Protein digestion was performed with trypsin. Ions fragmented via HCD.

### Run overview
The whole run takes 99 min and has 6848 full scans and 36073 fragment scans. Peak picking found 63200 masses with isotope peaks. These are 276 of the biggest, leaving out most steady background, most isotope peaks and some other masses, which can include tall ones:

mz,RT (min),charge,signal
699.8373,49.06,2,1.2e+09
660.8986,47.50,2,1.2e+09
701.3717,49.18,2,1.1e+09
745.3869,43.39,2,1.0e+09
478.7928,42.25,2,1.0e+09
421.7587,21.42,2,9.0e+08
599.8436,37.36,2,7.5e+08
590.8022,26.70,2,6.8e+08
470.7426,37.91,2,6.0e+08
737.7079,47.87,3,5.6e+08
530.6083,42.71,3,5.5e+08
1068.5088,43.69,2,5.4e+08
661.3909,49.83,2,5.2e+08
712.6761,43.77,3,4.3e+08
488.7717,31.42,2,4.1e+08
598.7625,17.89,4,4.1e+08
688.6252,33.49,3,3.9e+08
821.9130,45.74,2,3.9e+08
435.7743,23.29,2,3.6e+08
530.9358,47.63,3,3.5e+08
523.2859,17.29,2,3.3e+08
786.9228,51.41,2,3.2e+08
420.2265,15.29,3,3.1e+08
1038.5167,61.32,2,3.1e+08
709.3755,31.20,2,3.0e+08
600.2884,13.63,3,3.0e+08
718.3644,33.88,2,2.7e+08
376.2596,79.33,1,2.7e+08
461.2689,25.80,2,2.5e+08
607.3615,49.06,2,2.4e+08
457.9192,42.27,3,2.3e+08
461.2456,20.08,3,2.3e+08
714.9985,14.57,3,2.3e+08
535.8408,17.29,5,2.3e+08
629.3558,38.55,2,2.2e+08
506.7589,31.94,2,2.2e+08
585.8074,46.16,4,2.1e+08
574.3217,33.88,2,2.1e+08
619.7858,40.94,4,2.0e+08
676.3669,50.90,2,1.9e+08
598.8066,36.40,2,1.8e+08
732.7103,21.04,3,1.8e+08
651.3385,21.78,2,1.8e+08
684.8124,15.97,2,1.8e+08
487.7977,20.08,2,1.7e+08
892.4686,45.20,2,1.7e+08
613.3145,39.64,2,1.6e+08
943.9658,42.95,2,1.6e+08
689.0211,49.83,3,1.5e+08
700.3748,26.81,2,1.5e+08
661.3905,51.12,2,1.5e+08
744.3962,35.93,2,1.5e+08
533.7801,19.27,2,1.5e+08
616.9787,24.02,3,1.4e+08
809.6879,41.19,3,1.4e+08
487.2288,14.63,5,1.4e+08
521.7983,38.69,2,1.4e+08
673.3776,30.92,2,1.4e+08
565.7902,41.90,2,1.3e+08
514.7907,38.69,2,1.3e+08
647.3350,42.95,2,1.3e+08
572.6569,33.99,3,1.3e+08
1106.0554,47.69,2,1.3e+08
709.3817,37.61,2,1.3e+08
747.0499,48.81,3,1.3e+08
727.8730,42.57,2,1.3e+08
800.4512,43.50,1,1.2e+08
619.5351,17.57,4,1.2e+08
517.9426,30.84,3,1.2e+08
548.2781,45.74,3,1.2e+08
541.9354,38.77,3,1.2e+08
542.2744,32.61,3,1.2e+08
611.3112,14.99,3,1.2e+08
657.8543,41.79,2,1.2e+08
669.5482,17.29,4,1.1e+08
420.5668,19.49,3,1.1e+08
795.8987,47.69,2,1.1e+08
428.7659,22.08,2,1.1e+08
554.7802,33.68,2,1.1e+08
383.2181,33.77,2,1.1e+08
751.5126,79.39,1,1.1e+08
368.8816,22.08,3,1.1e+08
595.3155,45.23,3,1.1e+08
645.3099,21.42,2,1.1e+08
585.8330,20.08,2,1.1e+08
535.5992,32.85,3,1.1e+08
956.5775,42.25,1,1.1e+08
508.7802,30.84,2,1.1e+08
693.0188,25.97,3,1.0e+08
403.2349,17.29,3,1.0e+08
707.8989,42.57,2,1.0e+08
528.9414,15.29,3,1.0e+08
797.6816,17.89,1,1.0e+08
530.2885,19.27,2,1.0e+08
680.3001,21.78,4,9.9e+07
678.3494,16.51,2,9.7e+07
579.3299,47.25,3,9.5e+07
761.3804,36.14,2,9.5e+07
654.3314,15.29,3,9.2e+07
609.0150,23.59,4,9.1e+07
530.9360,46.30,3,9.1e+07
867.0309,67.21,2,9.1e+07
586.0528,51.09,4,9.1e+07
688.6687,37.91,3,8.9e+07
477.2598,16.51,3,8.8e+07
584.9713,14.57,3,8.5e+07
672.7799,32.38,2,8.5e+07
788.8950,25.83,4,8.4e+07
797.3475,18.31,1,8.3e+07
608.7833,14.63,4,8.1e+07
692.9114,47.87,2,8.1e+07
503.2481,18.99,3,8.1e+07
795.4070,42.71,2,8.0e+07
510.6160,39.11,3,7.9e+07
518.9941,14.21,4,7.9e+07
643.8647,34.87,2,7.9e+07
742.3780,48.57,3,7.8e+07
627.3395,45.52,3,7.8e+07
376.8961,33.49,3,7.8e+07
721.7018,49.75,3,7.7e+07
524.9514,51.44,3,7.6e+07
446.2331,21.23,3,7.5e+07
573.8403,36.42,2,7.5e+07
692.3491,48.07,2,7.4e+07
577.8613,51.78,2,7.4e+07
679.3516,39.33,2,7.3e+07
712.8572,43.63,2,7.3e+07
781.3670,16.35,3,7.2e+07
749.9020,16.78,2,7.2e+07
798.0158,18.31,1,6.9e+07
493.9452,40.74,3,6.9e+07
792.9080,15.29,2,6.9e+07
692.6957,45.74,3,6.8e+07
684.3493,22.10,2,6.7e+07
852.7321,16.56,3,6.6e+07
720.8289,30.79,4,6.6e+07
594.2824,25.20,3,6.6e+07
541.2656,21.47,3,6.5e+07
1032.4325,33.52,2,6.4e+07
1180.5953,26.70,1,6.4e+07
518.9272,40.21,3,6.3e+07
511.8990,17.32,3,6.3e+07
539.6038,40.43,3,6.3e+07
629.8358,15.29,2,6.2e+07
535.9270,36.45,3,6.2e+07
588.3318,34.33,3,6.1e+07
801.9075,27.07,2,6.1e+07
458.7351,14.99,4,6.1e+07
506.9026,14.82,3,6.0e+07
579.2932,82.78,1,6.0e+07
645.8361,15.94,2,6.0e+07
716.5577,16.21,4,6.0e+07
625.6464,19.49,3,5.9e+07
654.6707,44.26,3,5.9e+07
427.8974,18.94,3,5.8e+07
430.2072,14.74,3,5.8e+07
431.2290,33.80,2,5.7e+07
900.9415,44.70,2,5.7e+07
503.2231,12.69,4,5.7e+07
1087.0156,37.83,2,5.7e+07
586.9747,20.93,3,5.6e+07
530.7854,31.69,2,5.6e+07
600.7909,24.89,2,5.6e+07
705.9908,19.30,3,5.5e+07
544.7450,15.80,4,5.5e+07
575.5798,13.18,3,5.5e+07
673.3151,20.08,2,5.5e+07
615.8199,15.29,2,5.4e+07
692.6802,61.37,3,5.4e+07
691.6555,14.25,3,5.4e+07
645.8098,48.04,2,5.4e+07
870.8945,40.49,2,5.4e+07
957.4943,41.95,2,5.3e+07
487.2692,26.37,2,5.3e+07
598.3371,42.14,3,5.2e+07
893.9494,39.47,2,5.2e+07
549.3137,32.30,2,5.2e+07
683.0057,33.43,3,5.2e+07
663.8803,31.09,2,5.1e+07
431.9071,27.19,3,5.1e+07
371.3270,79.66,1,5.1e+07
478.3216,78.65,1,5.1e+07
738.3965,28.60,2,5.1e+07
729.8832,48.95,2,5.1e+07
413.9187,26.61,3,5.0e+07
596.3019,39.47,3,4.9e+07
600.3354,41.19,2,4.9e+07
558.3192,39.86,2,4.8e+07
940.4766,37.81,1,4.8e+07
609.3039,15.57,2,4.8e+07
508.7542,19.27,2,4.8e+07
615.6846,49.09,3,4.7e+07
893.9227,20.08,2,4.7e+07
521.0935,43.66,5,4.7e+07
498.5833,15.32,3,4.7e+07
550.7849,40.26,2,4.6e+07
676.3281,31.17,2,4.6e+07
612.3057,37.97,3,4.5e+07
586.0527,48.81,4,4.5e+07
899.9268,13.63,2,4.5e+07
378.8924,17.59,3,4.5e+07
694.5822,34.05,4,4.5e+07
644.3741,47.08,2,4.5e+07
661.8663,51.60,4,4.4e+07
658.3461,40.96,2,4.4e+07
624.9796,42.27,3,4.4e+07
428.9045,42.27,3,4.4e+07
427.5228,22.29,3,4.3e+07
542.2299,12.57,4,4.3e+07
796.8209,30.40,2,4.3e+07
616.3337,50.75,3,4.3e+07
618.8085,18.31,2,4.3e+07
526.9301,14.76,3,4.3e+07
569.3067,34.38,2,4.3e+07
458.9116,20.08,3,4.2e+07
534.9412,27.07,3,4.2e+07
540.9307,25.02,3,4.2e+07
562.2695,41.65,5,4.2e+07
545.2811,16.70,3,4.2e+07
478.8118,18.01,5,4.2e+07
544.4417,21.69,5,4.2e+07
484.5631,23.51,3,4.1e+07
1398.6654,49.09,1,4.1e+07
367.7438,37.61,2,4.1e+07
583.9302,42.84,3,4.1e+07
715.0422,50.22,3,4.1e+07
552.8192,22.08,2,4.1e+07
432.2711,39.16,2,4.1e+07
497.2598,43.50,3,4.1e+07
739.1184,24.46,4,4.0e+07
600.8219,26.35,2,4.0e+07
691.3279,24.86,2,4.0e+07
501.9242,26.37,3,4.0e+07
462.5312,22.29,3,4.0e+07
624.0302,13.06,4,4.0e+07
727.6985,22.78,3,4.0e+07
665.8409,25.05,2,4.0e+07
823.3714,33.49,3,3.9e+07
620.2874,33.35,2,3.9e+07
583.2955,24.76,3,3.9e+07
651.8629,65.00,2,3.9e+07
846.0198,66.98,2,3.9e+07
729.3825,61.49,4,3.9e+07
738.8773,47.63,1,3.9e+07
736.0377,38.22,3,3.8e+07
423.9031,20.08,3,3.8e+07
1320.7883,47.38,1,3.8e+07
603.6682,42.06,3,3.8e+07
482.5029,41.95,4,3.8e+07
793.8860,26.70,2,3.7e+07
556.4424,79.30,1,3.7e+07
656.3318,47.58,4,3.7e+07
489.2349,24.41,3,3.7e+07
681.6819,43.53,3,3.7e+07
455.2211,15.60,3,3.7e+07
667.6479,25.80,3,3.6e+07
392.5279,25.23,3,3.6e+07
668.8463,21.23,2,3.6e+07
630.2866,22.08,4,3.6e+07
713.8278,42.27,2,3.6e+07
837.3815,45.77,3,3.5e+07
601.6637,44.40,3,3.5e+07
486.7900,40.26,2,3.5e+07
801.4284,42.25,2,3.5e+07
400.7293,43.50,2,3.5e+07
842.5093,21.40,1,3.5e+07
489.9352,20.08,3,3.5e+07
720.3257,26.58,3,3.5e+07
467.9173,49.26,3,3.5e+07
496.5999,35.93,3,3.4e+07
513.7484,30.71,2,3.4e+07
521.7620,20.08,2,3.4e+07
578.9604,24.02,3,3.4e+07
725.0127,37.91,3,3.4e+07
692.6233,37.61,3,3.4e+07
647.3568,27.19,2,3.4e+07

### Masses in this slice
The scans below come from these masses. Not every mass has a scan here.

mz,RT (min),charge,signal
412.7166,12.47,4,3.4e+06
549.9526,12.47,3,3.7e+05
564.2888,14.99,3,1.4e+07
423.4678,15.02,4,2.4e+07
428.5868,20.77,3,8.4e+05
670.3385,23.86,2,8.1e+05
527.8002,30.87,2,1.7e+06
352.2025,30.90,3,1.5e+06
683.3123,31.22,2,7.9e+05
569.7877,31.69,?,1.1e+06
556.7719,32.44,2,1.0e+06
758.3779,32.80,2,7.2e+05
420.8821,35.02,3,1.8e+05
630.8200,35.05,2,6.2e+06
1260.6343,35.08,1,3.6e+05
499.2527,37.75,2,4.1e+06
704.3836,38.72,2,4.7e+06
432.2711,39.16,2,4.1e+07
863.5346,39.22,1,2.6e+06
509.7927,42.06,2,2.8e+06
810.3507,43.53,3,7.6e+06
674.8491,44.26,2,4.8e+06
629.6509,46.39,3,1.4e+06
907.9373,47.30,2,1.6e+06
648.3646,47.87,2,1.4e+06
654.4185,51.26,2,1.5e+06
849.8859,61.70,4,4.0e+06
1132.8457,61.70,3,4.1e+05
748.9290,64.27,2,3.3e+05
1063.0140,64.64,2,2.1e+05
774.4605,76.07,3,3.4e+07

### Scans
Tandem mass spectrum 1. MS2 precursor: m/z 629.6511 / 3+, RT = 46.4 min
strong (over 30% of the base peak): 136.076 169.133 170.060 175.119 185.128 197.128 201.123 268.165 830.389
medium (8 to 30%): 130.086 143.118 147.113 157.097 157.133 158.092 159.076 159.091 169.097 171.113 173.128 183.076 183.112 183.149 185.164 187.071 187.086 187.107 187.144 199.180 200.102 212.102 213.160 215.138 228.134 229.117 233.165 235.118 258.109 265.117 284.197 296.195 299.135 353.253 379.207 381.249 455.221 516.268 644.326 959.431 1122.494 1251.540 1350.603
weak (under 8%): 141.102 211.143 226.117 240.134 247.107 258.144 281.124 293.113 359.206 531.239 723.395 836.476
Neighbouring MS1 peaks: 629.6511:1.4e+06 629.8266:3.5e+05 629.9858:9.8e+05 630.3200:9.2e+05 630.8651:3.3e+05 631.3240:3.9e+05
Peaks accounted for: 136.076 -> imm. Y, 157.097 -> b2, 158.092 -> y1-17, 175.119 -> y1, 268.165 -> internal PVA, 284.197 -> internal VAL, 296.195 -> internal VPV, 379.207 -> y3, 381.249 -> internal PVAL, 516.268 -> y4, 644.326 -> y5, 830.389 -> y7, 959.431 -> y8, 1122.494 -> y9, 1251.540 -> y10, 1350.603 -> y11
Proposed peptide: GVPVALVEYEGEQHGFR
Match probability: 99%
Could also be: none in contention

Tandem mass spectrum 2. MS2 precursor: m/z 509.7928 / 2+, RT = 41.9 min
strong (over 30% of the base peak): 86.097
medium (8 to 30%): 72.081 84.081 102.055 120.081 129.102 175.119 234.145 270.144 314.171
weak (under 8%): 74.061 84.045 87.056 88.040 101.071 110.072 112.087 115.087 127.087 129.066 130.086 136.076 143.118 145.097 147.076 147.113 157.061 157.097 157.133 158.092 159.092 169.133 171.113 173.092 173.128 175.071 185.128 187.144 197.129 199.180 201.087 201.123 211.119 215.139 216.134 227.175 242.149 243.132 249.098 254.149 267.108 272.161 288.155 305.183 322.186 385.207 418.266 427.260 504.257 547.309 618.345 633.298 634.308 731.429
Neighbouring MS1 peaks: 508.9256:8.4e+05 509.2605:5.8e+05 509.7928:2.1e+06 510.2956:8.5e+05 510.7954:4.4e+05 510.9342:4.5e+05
Peaks accounted for: 84.045 -> imm. E-18, 84.081 -> imm. K-17, 86.097 -> imm. L/I, 102.055 -> imm. E, 129.102 -> y1-18, 130.086 -> y1-17, 147.076 -> a2, 147.113 -> y1, 157.061 -> b2-18, 157.133 -> internal LA-28, 173.092 -> internal AE-28, 173.128 -> internal SL-28, 175.071 -> b2, 185.128 -> internal LA, 199.180 -> internal LL-28, 201.087 -> internal AE, 201.123 -> internal SL, 215.139 -> internal EL-28, 216.134 -> y2-18, 227.175 -> internal LL, 234.145 -> y2, 243.132 -> internal EL, 254.149 -> internal LAS-18, 270.144 -> b3-18, 272.161 -> internal LAS, 288.155 -> b3, 305.183 -> y3, 314.171 -> internal LAE, 385.207 -> internal AELA, 418.266 -> y4, 547.309 -> y5, 618.345 -> y6, 731.429 -> y7
Proposed peptide: SSLLAELASK
Match probability: 99%
Could also be: none in contention

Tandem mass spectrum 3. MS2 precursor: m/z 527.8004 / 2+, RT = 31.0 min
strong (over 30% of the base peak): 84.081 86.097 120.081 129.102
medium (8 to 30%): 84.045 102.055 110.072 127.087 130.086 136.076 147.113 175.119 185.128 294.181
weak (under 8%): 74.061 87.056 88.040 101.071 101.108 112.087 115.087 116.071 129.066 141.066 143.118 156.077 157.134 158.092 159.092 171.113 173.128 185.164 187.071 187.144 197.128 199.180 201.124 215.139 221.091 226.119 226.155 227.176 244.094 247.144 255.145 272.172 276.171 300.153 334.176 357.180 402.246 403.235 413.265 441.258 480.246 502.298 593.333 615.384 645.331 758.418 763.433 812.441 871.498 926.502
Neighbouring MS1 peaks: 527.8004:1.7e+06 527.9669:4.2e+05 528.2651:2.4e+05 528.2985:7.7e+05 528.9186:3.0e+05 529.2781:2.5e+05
Peaks accounted for: 84.045 -> imm. E-18, 84.081 -> imm. K-17, 86.097 -> imm. L/I, 101.108 -> a1, 102.055 -> imm. E, 120.081 -> imm. F, 129.102 -> y1-18, 130.086 -> y1-17, 136.076 -> imm. Y, 147.113 -> y1, 276.171 -> y2-18, 294.181 -> y2, 300.153 -> internal IGE, 334.176 -> internal YGL, 480.246 -> y4, 593.333 -> y5, 763.433 -> y7, 926.502 -> y8
Proposed peptide: KYGLIGEFK
Match probability: 99%
Could also be: none in contention

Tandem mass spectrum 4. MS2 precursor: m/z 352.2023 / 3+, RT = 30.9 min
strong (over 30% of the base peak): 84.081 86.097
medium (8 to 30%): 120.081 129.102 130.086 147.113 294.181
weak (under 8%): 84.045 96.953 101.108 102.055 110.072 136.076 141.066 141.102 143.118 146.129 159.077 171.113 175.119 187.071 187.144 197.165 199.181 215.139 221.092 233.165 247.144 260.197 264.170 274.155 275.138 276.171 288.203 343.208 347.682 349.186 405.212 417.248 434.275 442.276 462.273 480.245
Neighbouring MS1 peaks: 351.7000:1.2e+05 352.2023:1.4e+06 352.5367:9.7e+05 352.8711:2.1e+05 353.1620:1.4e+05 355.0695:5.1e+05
Same neutral mass as scan 3, in a different charge state and at about the same time. Shared peaks include that scan's y1, y2 and y4.
Peaks accounted for: 84.045 -> imm. E-18, 84.081 -> imm. K-17, 86.097 -> imm. L/I, 101.108 -> a1, 102.055 -> imm. E, 120.081 -> imm. F, 129.102 -> y1-18, 130.086 -> y1-17, 136.076 -> imm. Y, 143.118 -> internal GL-28, 147.113 -> y1, 159.077 -> internal GE-28, 171.113 -> internal GL, 187.071 -> internal GE, 221.092 -> internal YG, 264.170 -> a2, 274.155 -> b2-18, 275.138 -> b2-17, 276.171 -> y2-18, 294.181 -> y2, 349.186 -> b3, 405.212 -> y3-18, 434.275 -> a4, 462.273 -> b4, 480.245 -> y4
Proposed peptide: KYGLIGEFK
Match probability: 99%
Could also be: none in contention

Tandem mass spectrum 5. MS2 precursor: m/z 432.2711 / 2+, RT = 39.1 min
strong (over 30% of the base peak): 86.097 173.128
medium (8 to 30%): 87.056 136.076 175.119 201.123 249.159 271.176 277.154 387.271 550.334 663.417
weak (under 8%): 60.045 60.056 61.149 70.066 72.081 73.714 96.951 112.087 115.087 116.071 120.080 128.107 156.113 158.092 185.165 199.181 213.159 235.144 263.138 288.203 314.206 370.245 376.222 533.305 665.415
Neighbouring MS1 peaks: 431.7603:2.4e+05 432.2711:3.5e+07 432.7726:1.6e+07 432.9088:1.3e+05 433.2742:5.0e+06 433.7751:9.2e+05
Peaks accounted for: 60.045 -> a1, 72.081 -> imm. V, 86.097 -> imm. L/I, 112.087 -> imm. R-17, 136.076 -> imm. Y, 158.092 -> y1-17, 173.128 -> a2, 175.119 -> y1, 185.165 -> internal VI-28, 201.123 -> b2, 213.159 -> internal VI, 235.144 -> internal YV-28, 249.159 -> internal LY-28, 263.138 -> internal YV, 271.176 -> y2-17, 277.154 -> internal LY, 288.203 -> y2, 314.206 -> b3, 370.245 -> y3-17, 376.222 -> internal LYV, 387.271 -> y3, 533.305 -> y4-17, 550.334 -> y4, 663.417 -> y5
Proposed peptide: SLLYVIR
Match probability: 98%
Could also be: none in contention

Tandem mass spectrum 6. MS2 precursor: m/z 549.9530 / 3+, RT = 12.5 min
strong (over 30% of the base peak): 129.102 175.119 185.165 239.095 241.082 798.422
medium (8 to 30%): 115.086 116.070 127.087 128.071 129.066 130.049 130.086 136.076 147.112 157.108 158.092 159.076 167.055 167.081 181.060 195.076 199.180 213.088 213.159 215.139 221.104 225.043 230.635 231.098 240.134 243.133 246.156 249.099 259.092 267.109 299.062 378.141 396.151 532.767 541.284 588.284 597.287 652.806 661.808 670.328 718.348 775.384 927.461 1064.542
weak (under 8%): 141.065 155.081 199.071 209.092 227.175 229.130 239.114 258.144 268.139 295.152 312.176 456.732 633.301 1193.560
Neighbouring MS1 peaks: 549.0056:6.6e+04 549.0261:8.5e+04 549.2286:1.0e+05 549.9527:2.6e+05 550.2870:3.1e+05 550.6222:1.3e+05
Peaks accounted for: 157.108 -> y1-18, 158.092 -> y1-17, 175.119 -> y1, 185.165 -> a2, 213.159 -> b2, 295.152 -> y2-17, 312.176 -> y2, 378.141 -> internal EEH-18, 396.151 -> internal EEH, 532.767 -> y8^2, 541.284 -> y4, 588.284 -> y9-18^2, 597.287 -> y9^2, 652.806 -> y10-18^2, 661.808 -> y10^2, 670.328 -> y5, 718.348 -> y11^2, 798.422 -> y6, 927.461 -> y7, 1193.560 -> y9
Proposed peptide: VLLEEHEKETQHR
Match probability: 99%
Could also be: none in contention

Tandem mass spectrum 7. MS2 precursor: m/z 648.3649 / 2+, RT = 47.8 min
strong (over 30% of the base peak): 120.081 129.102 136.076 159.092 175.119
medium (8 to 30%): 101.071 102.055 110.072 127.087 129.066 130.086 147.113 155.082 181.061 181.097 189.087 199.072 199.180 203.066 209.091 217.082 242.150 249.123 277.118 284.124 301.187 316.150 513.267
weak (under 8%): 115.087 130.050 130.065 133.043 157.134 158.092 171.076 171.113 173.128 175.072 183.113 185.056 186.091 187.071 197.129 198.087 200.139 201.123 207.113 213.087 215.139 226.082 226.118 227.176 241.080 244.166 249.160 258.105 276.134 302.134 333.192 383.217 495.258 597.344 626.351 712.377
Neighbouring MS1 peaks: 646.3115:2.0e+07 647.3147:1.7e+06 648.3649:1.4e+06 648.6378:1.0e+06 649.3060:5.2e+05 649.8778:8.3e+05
Peaks accounted for: 101.071 -> imm. Q, 129.102 -> y1-18, 130.086 -> y1-17, 147.113 -> y1, 175.072 -> a2, 185.056 -> b2-18, 203.066 -> b2, 244.166 -> y2, 301.187 -> y3, 316.150 -> b3, 513.267 -> y5, 626.351 -> y6
Proposed peptide: SDILIQIPN[Deamidated]GPK
Match probability: 98%
Could also be: none in contention

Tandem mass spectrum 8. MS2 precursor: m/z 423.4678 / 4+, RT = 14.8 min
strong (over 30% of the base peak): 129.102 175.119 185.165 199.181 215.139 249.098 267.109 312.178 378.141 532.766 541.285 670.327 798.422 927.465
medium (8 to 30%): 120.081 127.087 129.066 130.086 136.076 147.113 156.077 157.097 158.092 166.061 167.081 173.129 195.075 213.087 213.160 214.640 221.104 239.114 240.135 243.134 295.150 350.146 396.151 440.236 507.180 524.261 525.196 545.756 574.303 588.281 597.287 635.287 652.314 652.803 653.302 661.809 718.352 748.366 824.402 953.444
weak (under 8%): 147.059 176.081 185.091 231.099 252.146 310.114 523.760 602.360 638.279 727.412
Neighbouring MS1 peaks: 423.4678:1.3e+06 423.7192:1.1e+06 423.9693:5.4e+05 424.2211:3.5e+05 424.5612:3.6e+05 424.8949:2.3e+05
Peaks accounted for: 158.092 -> y1-17, 175.119 -> y1, 185.165 -> a2, 213.160 -> b2, 295.150 -> y2-17, 312.178 -> y2, 440.236 -> y3, 524.261 -> y4-17, 541.285 -> y4, 545.756 -> y8-17^2, 652.314 -> y5-18, 653.302 -> y5-17, 670.327 -> y5, 798.422 -> y6
Proposed peptide: VLLEEH[Carbamidomethyl]DKETQHR
Match probability: 20%
Could also be: [Carbamidomethyl]-VLLEEHDKETQHR - 15%; VLLEEHD[Carbamidomethyl]KETQHR - 15%; VLLEEHDK[Carbamidomethyl]ETQHR - 5%; something else - 45%

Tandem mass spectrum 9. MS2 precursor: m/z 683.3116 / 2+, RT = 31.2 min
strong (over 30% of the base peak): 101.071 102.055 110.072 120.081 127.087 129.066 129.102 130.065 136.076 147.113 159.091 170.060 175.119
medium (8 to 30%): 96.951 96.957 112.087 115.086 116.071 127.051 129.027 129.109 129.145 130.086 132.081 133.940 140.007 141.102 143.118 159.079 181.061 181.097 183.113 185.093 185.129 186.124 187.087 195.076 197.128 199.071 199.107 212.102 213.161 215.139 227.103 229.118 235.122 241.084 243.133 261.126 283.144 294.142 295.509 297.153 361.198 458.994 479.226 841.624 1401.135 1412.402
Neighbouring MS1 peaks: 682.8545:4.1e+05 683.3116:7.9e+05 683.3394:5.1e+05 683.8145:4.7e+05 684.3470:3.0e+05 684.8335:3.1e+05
Peaks accounted for: nothing assigned
Proposed peptide: not identified

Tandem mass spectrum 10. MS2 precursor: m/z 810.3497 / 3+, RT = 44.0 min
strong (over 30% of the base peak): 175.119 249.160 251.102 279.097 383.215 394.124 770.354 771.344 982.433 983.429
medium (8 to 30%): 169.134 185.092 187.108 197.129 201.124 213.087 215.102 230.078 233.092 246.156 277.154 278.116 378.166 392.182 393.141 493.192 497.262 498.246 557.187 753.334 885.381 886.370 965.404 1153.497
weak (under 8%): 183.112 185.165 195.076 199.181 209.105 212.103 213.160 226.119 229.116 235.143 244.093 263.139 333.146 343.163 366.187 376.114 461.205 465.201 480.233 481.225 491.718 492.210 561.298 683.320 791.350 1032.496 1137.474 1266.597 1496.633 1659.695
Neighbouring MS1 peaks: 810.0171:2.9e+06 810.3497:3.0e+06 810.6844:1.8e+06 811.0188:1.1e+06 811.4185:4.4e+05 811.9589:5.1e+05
Peaks accounted for: nothing assigned
Proposed peptide: none found

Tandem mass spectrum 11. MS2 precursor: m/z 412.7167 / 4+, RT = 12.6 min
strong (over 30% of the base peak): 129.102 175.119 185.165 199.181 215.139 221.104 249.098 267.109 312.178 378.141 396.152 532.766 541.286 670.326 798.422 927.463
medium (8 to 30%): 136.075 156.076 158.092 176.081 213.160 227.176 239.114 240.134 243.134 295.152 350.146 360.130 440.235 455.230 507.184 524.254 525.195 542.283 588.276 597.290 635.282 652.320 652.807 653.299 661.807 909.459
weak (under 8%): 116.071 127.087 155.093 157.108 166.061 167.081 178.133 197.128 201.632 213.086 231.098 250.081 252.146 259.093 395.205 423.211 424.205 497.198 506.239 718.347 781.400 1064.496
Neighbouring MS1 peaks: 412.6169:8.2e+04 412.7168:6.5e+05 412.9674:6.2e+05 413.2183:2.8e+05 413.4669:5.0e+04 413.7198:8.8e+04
Same neutral mass as scan 6, in a different charge state and at about the same time. The peaks in common include that scan's y4, y5, y6, y7, y8^2, y9^2, y10^2 and y11^2.
Peaks accounted for: 157.108 -> y1-18, 158.092 -> y1-17, 175.119 -> y1, 185.165 -> a2, 199.181 -> internal LL-28, 213.086 -> internal ET-18, 213.160 -> b2, 215.139 -> internal LE-28, 227.176 -> internal LL, 231.098 -> internal ET, 239.114 -> internal EH-28, 243.134 -> internal LE, 249.098 -> internal EH-18, 259.093 -> internal EE, 267.109 -> internal EH, 295.152 -> y2-17, 312.178 -> y2, 378.141 -> internal EEH-18, 395.205 -> internal HEK, 396.152 -> internal EEH, 423.211 -> y3-17, 440.235 -> y3, 455.230 -> y7-18^2, 524.254 -> y4-17, 525.195 -> internal EEHE, 532.766 -> y8^2, 541.286 -> y4, 588.276 -> y9-18^2, 597.290 -> y9^2, 652.320 -> y5-18, 652.807 -> y10-18^2, 653.299 -> y5-17, 661.807 -> y10^2, 670.326 -> y5, 718.347 -> y11^2, 781.400 -> y6-17, 798.422 -> y6, 909.459 -> y7-18, 927.463 -> y7
Proposed peptide: VLLEEHEKETQHR
Match probability: 99%
Could also be: none in contention

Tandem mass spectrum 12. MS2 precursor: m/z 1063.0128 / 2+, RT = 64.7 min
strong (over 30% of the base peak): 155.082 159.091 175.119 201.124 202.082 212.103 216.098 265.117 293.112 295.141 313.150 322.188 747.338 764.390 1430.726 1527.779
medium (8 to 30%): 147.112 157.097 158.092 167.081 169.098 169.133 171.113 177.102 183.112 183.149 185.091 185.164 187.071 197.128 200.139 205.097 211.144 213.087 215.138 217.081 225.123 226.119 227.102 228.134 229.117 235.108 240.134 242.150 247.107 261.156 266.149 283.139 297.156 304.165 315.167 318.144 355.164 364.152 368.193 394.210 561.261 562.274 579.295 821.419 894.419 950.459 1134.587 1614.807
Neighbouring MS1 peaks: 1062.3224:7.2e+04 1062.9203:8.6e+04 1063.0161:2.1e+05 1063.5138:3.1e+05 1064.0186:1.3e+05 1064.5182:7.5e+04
Peaks accounted for: 158.092 -> y1-17, 175.119 -> y1, 265.117 -> a2, 266.149 -> internal PPA, 293.112 -> b2, 297.156 -> internal PAQ, 322.188 -> y2, 364.152 -> b3, 368.193 -> internal PAQA, 394.210 -> internal PPAQ, 579.295 -> y5, 764.390 -> y14^2, 821.419 -> y7, 950.459 -> y8, 1134.587 -> y10, 1430.726 -> y13, 1527.779 -> y14, 1614.807 -> y15
Proposed peptide: EYAFSPPAQAIELEAGEFR
Match probability: 98%
Could also be: none in contention

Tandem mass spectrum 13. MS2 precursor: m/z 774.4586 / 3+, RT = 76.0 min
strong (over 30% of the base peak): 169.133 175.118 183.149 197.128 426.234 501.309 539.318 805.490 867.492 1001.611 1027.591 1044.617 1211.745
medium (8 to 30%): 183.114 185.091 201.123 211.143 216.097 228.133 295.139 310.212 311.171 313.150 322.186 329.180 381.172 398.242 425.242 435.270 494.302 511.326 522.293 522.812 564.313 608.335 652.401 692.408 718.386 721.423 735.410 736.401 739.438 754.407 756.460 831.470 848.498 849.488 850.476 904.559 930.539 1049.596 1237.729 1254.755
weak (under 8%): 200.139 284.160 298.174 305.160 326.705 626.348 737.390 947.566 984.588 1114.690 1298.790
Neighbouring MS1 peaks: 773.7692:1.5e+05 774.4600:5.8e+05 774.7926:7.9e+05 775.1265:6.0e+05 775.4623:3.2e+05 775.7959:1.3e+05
Peaks accounted for: nothing assigned
Proposed peptide: no reliable match

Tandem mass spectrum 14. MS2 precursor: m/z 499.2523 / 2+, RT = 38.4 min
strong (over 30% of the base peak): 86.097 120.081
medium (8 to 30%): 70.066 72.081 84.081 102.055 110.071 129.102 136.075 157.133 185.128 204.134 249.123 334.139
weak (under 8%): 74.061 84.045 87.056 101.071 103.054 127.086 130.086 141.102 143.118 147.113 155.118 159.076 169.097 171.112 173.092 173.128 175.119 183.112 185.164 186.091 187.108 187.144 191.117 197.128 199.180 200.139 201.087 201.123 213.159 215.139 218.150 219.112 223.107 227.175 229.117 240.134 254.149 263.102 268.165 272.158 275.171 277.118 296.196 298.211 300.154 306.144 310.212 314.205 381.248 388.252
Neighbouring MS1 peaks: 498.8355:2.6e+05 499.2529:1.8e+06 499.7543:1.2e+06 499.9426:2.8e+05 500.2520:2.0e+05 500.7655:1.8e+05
Peaks accounted for: nothing assigned
Proposed peptide: unknown

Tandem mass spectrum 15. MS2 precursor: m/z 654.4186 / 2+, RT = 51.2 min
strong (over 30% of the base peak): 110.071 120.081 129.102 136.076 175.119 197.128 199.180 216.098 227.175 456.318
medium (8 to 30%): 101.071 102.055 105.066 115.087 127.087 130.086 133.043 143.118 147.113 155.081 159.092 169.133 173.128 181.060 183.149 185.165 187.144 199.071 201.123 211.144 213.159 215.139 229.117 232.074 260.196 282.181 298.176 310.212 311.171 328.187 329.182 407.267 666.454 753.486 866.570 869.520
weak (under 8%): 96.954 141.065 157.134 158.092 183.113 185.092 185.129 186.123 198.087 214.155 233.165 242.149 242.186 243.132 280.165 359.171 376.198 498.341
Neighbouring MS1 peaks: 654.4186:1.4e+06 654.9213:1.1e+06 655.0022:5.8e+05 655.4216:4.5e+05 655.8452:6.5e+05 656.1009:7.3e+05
Peaks accounted for: 101.071 -> imm. Q, 129.102 -> y1-18, 130.086 -> y1-17, 147.113 -> y1, 199.180 -> a2, 227.175 -> b2, 242.186 -> y2-18, 260.196 -> y2, 280.165 -> internal ISP-18, 298.176 -> internal ISP, 310.212 -> internal LPV, 311.171 -> internal LSQ-18, 329.182 -> internal LSQ, 407.267 -> internal PLPV, 456.318 -> y4, 666.454 -> y6, 753.486 -> y7, 866.570 -> y8
Proposed peptide: ILSQISPLPVLK
Match probability: 99%
Could also be: none in contention

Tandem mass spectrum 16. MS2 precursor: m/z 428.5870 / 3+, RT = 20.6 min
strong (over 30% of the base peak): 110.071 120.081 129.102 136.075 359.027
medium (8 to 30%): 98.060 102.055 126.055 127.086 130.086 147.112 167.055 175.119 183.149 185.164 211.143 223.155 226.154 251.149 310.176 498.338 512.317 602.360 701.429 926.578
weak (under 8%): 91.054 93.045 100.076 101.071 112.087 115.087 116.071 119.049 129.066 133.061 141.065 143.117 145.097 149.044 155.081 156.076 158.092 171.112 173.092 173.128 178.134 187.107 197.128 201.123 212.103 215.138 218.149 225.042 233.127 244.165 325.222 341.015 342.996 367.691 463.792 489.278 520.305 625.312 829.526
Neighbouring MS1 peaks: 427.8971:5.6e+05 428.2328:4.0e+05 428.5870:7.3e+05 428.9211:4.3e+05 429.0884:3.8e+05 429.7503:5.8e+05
Peaks accounted for: 101.071 -> imm. Q, 112.087 -> imm. R-17, 136.075 -> imm. Y, 158.092 -> y1-17, 175.119 -> y1, 233.127 -> a2, 325.222 -> internal PKV, 463.792 -> y8^2, 489.278 -> y4, 512.317 -> y9^2, 602.360 -> y5, 701.429 -> y6, 829.526 -> y7, 926.578 -> y8
Proposed peptide: YPPPKVIQVSR
Match probability: 99%
Could also be: none in contention

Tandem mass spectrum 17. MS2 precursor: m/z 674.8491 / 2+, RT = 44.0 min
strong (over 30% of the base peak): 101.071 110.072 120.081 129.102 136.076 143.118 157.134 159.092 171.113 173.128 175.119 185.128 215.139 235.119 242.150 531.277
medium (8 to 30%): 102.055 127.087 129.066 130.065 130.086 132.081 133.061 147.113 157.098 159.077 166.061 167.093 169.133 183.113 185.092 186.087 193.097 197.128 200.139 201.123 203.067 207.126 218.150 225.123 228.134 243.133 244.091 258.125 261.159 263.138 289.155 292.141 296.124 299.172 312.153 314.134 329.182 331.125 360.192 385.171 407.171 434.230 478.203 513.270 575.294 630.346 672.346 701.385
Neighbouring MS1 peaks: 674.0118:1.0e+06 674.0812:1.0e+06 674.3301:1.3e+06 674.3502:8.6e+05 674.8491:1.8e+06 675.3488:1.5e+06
Peaks accounted for: 102.055 -> imm. E, 129.102 -> y1-18, 130.086 -> y1-17, 136.076 -> imm. Y, 143.118 -> a2, 147.113 -> y1, 159.092 -> imm. W, 171.113 -> b2, 200.139 -> y2-18, 201.123 -> y2-17, 218.150 -> y2, 242.150 -> b3, 296.124 -> internal PSE-18, 299.172 -> b4, 314.134 -> internal PSE, 329.182 -> y3-18, 385.171 -> internal PSEA, 407.171 -> internal GYW, 434.230 -> y4, 513.270 -> y5-18, 531.277 -> y5, 630.346 -> y6, 701.385 -> y7
Proposed peptide: GLAGYWAVPSEAK
Match probability: 99%
Could also be: none in contention

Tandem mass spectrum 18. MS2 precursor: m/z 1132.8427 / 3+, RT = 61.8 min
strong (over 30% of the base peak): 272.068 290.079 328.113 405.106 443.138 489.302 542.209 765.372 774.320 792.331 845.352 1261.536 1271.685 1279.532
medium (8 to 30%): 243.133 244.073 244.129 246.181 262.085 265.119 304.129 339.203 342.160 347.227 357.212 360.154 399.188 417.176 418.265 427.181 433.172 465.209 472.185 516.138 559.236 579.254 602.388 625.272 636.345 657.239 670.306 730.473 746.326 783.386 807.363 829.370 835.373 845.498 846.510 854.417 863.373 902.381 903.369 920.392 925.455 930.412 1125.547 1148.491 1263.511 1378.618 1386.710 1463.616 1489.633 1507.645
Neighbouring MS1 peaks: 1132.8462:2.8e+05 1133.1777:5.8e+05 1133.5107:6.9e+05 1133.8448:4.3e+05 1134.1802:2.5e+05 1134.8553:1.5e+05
Peaks accounted for: 244.129 -> internal AAT, 246.181 -> y2, 328.113 -> internal DPD, 347.227 -> y3, 357.212 -> internal DKL, 360.154 -> internal PFD, 405.106 -> internal C[Carbamidomethyl]ED, 417.176 -> internal GPFD, 418.265 -> y4, 427.181 -> internal DVDP, 433.172 -> b4-18, 443.138 -> internal DPDD, 489.302 -> y5, 542.209 -> internal PDDVD, 602.388 -> y6, 636.345 -> y12^2, 670.306 -> internal PDDVDK, 730.473 -> y7, 774.320 -> b7-18, 792.331 -> b7, 835.373 -> a8, 845.352 -> b8-18, 845.498 -> y8, 863.373 -> b8, 902.381 -> b9-18, 920.392 -> b9, 1261.536 -> b12-18, 1271.685 -> y12, 1279.532 -> b12, 1378.618 -> b13, 1386.710 -> y13, 1489.633 -> b14-18, 1507.645 -> b14
Proposed peptide: EGYTGFHAGPFDVEC[Carbamidomethyl]EDVDPDDVDKLAATVK
Match probability: 99%
Could also be: none in contention

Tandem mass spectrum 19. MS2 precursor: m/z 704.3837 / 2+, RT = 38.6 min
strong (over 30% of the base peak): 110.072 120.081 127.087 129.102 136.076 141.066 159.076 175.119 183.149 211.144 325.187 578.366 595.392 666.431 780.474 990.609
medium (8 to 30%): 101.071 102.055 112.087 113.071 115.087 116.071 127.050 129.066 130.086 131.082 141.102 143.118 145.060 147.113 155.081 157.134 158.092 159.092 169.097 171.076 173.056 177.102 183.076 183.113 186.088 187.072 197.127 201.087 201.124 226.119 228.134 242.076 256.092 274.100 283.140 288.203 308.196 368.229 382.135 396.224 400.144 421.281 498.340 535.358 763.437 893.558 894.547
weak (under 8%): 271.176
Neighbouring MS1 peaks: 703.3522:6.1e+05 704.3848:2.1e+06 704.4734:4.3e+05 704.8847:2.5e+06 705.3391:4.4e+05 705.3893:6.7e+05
Peaks accounted for: 112.087 -> imm. R-17, 127.050 -> internal GS-18, 131.082 -> a2, 141.066 -> b2-18, 141.102 -> internal AP-28, 145.060 -> internal GS, 158.092 -> y1-17, 159.076 -> b2, 169.097 -> internal AP, 173.056 -> internal DG, 175.119 -> y1, 183.149 -> internal PL-28, 186.088 -> internal NA, 211.144 -> internal PL, 228.134 -> internal LN, 256.092 -> b3-18, 271.176 -> y2-17, 274.100 -> b3, 283.140 -> internal NAP, 288.203 -> y2, 308.196 -> internal PPL, 325.187 -> internal PLN, 396.224 -> internal PLNA, 400.144 -> b5-18, 421.281 -> internal PPLI, 498.340 -> y4, 578.366 -> y5-17, 595.392 -> y5, 666.431 -> y6, 780.474 -> y7, 893.558 -> y8, 990.609 -> y9
Proposed peptide: GTDGSPLNAPPLIR
Match probability: 99%
Could also be: none in contention

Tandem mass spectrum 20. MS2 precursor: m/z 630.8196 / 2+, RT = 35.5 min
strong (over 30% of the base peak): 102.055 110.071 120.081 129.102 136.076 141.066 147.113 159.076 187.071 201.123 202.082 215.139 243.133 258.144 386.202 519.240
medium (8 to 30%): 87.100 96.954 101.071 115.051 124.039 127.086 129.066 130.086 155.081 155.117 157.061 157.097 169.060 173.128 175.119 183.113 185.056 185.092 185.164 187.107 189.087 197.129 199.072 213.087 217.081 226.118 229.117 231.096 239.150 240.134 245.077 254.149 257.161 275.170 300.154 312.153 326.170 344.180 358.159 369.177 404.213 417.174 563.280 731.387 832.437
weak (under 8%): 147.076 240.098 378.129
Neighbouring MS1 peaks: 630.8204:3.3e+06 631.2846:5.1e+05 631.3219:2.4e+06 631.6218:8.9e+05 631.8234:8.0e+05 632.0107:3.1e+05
Peaks accounted for: 101.071 -> imm. Q, 102.055 -> imm. E, 129.102 -> y1-18, 130.086 -> y1-17, 147.113 -> y1, 159.076 -> a2, 169.060 -> b2-18, 187.071 -> b2, 257.161 -> y2-18, 258.144 -> y2-17, 275.170 -> y2, 300.154 -> b3, 326.170 -> internal LET-18, 344.180 -> internal LET, 358.159 -> internal LDE, 386.202 -> y3-18, 404.213 -> y3, 519.240 -> y4, 731.387 -> y6, 832.437 -> y7
Proposed peptide: GELETVLDEQK
Match probability: 99%
Could also be: none in contention

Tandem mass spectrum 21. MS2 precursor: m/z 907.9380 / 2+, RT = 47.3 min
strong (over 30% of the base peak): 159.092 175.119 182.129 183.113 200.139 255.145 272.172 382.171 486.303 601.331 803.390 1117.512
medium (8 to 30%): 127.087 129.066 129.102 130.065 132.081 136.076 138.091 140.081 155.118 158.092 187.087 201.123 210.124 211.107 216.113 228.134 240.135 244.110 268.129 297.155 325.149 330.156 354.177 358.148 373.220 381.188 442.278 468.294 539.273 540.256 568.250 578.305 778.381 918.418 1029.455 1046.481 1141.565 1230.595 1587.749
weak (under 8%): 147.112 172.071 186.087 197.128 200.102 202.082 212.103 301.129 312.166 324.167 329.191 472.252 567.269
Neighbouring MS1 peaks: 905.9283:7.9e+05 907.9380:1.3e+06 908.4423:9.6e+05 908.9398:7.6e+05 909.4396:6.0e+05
Peaks accounted for: 158.092 -> y1-17, 159.092 -> imm. W, 172.071 -> internal GGG, 175.119 -> y1, 200.102 -> internal AQ, 200.139 -> a2, 210.124 -> b2-18, 211.107 -> b2-17, 216.113 -> internal GW-28, 228.134 -> b2, 244.110 -> internal GW, 255.145 -> y2-17, 268.129 -> b3-17, 272.172 -> y2, 301.129 -> internal GGW, 324.167 -> b4-18, 325.149 -> b4-17, 373.220 -> y3, 381.188 -> b5-18, 382.171 -> b5-17, 468.294 -> y4-18, 486.303 -> y4, 567.269 -> b6-18, 568.250 -> b6-17, 601.331 -> y5, 803.390 -> y7, 918.418 -> y8, 1029.455 -> y9-17, 1046.481 -> y9, 1117.512 -> y10, 1230.595 -> y11, 1587.749 -> y15
Proposed peptide: QVGGGWLAQDSDDLTPR
Match probability: 99%
Could also be: none in contention

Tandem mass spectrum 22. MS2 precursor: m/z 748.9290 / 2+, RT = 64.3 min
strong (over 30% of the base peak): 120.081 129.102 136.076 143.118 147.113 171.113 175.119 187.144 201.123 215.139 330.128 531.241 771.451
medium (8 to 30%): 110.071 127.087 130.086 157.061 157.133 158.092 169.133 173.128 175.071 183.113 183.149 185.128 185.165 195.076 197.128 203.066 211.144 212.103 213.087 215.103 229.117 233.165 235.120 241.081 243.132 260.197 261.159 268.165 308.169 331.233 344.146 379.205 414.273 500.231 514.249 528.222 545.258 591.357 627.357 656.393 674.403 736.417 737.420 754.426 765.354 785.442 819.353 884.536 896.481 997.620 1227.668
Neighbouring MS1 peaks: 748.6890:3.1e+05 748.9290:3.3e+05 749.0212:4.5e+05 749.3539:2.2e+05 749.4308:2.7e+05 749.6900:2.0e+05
Peaks accounted for: 120.081 -> imm. F, 143.118 -> a2, 158.092 -> y1-17, 171.113 -> b2, 175.119 -> y1, 330.128 -> internal VDD, 344.146 -> internal DDI, 500.231 -> b5, 674.403 -> y6, 754.426 -> y7-17, 771.451 -> y7, 884.536 -> y8, 997.620 -> y9, 1227.668 -> y11
Proposed peptide: AVVDDILPPAFLAR
Match probability: 98%
Could also be: none in contention

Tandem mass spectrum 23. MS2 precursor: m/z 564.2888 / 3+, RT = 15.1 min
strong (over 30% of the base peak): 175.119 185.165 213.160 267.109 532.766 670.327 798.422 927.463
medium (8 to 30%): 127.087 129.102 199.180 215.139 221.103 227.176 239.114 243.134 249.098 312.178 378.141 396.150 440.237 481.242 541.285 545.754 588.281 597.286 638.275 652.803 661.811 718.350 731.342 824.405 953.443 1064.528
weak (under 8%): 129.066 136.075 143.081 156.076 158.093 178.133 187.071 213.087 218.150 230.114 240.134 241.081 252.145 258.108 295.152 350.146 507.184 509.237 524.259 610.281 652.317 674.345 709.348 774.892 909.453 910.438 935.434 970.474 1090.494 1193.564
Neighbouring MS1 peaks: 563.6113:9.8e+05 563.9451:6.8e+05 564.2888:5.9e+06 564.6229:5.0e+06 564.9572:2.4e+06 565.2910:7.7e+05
Peaks accounted for: 158.093 -> y1-17, 175.119 -> y1, 185.165 -> a2, 199.180 -> internal LL-28, 213.160 -> b2, 215.139 -> internal LE-28, 227.176 -> internal LL, 230.114 -> internal TQ, 239.114 -> internal EH-28, 243.134 -> internal LE, 249.098 -> internal EH-18, 267.109 -> internal EH, 295.152 -> y2-17, 312.178 -> y2, 378.141 -> internal EEH-18, 396.150 -> internal EEH, 440.237 -> y3, 509.237 -> internal LEEH, 524.259 -> y4-17, 541.285 -> y4, 545.754 -> y8-17^2, 610.281 -> y9-17^2, 652.317 -> y5-18, 670.327 -> y5, 731.342 -> y11-17^2, 798.422 -> y6, 953.443 -> y7-17, 970.474 -> y7, 1090.494 -> y8-17
Proposed peptide: VLLEEHD[Carbamidomethyl]KETQHR
Match probability: 50%
Could also be: VLLEEHDK[Carbamidomethyl]ETQHR - 20%; something else - 30%

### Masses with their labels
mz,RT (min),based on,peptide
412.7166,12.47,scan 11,VLLEEHEKETQHR
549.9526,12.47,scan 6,VLLEEHEKETQHR
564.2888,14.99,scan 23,VLLEEHD[Carbamidomethyl]KETQHR (only a guess)
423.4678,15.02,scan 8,VLLEEH[Carbamidomethyl]DKETQHR (only a guess)
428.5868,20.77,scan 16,YPPPKVIQVSR
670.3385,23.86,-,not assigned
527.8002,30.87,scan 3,KYGLIGEFK
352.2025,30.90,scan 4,KYGLIGEFK
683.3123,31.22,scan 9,not assigned
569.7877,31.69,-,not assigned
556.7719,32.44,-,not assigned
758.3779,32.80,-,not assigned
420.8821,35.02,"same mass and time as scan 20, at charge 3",GELETVLDEQK
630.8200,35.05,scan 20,GELETVLDEQK
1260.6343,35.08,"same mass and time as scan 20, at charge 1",GELETVLDEQK
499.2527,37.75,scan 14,not assigned
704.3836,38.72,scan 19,GTDGSPLNAPPLIR
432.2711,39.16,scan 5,SLLYVIR
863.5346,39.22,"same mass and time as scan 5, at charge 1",SLLYVIR
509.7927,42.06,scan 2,SSLLAELASK
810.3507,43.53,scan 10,not assigned
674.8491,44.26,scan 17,GLAGYWAVPSEAK
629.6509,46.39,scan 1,GVPVALVEYEGEQHGFR
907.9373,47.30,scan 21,QVGGGWLAQDSDDLTPR
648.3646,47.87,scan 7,SDILIQIPN[Deamidated]GPK
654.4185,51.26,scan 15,ILSQISPLPVLK
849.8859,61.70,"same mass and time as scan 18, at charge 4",EGYTGFHAGPFDVEC[Carbamidomethyl]EDVDPDDVDKLAATVK
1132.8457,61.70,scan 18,EGYTGFHAGPFDVEC[Carbamidomethyl]EDVDPDDVDKLAATVK
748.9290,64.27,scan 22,AVVDDILPPAFLAR
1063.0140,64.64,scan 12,EYAFSPPAQAIELEAGEFR
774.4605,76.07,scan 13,not assigned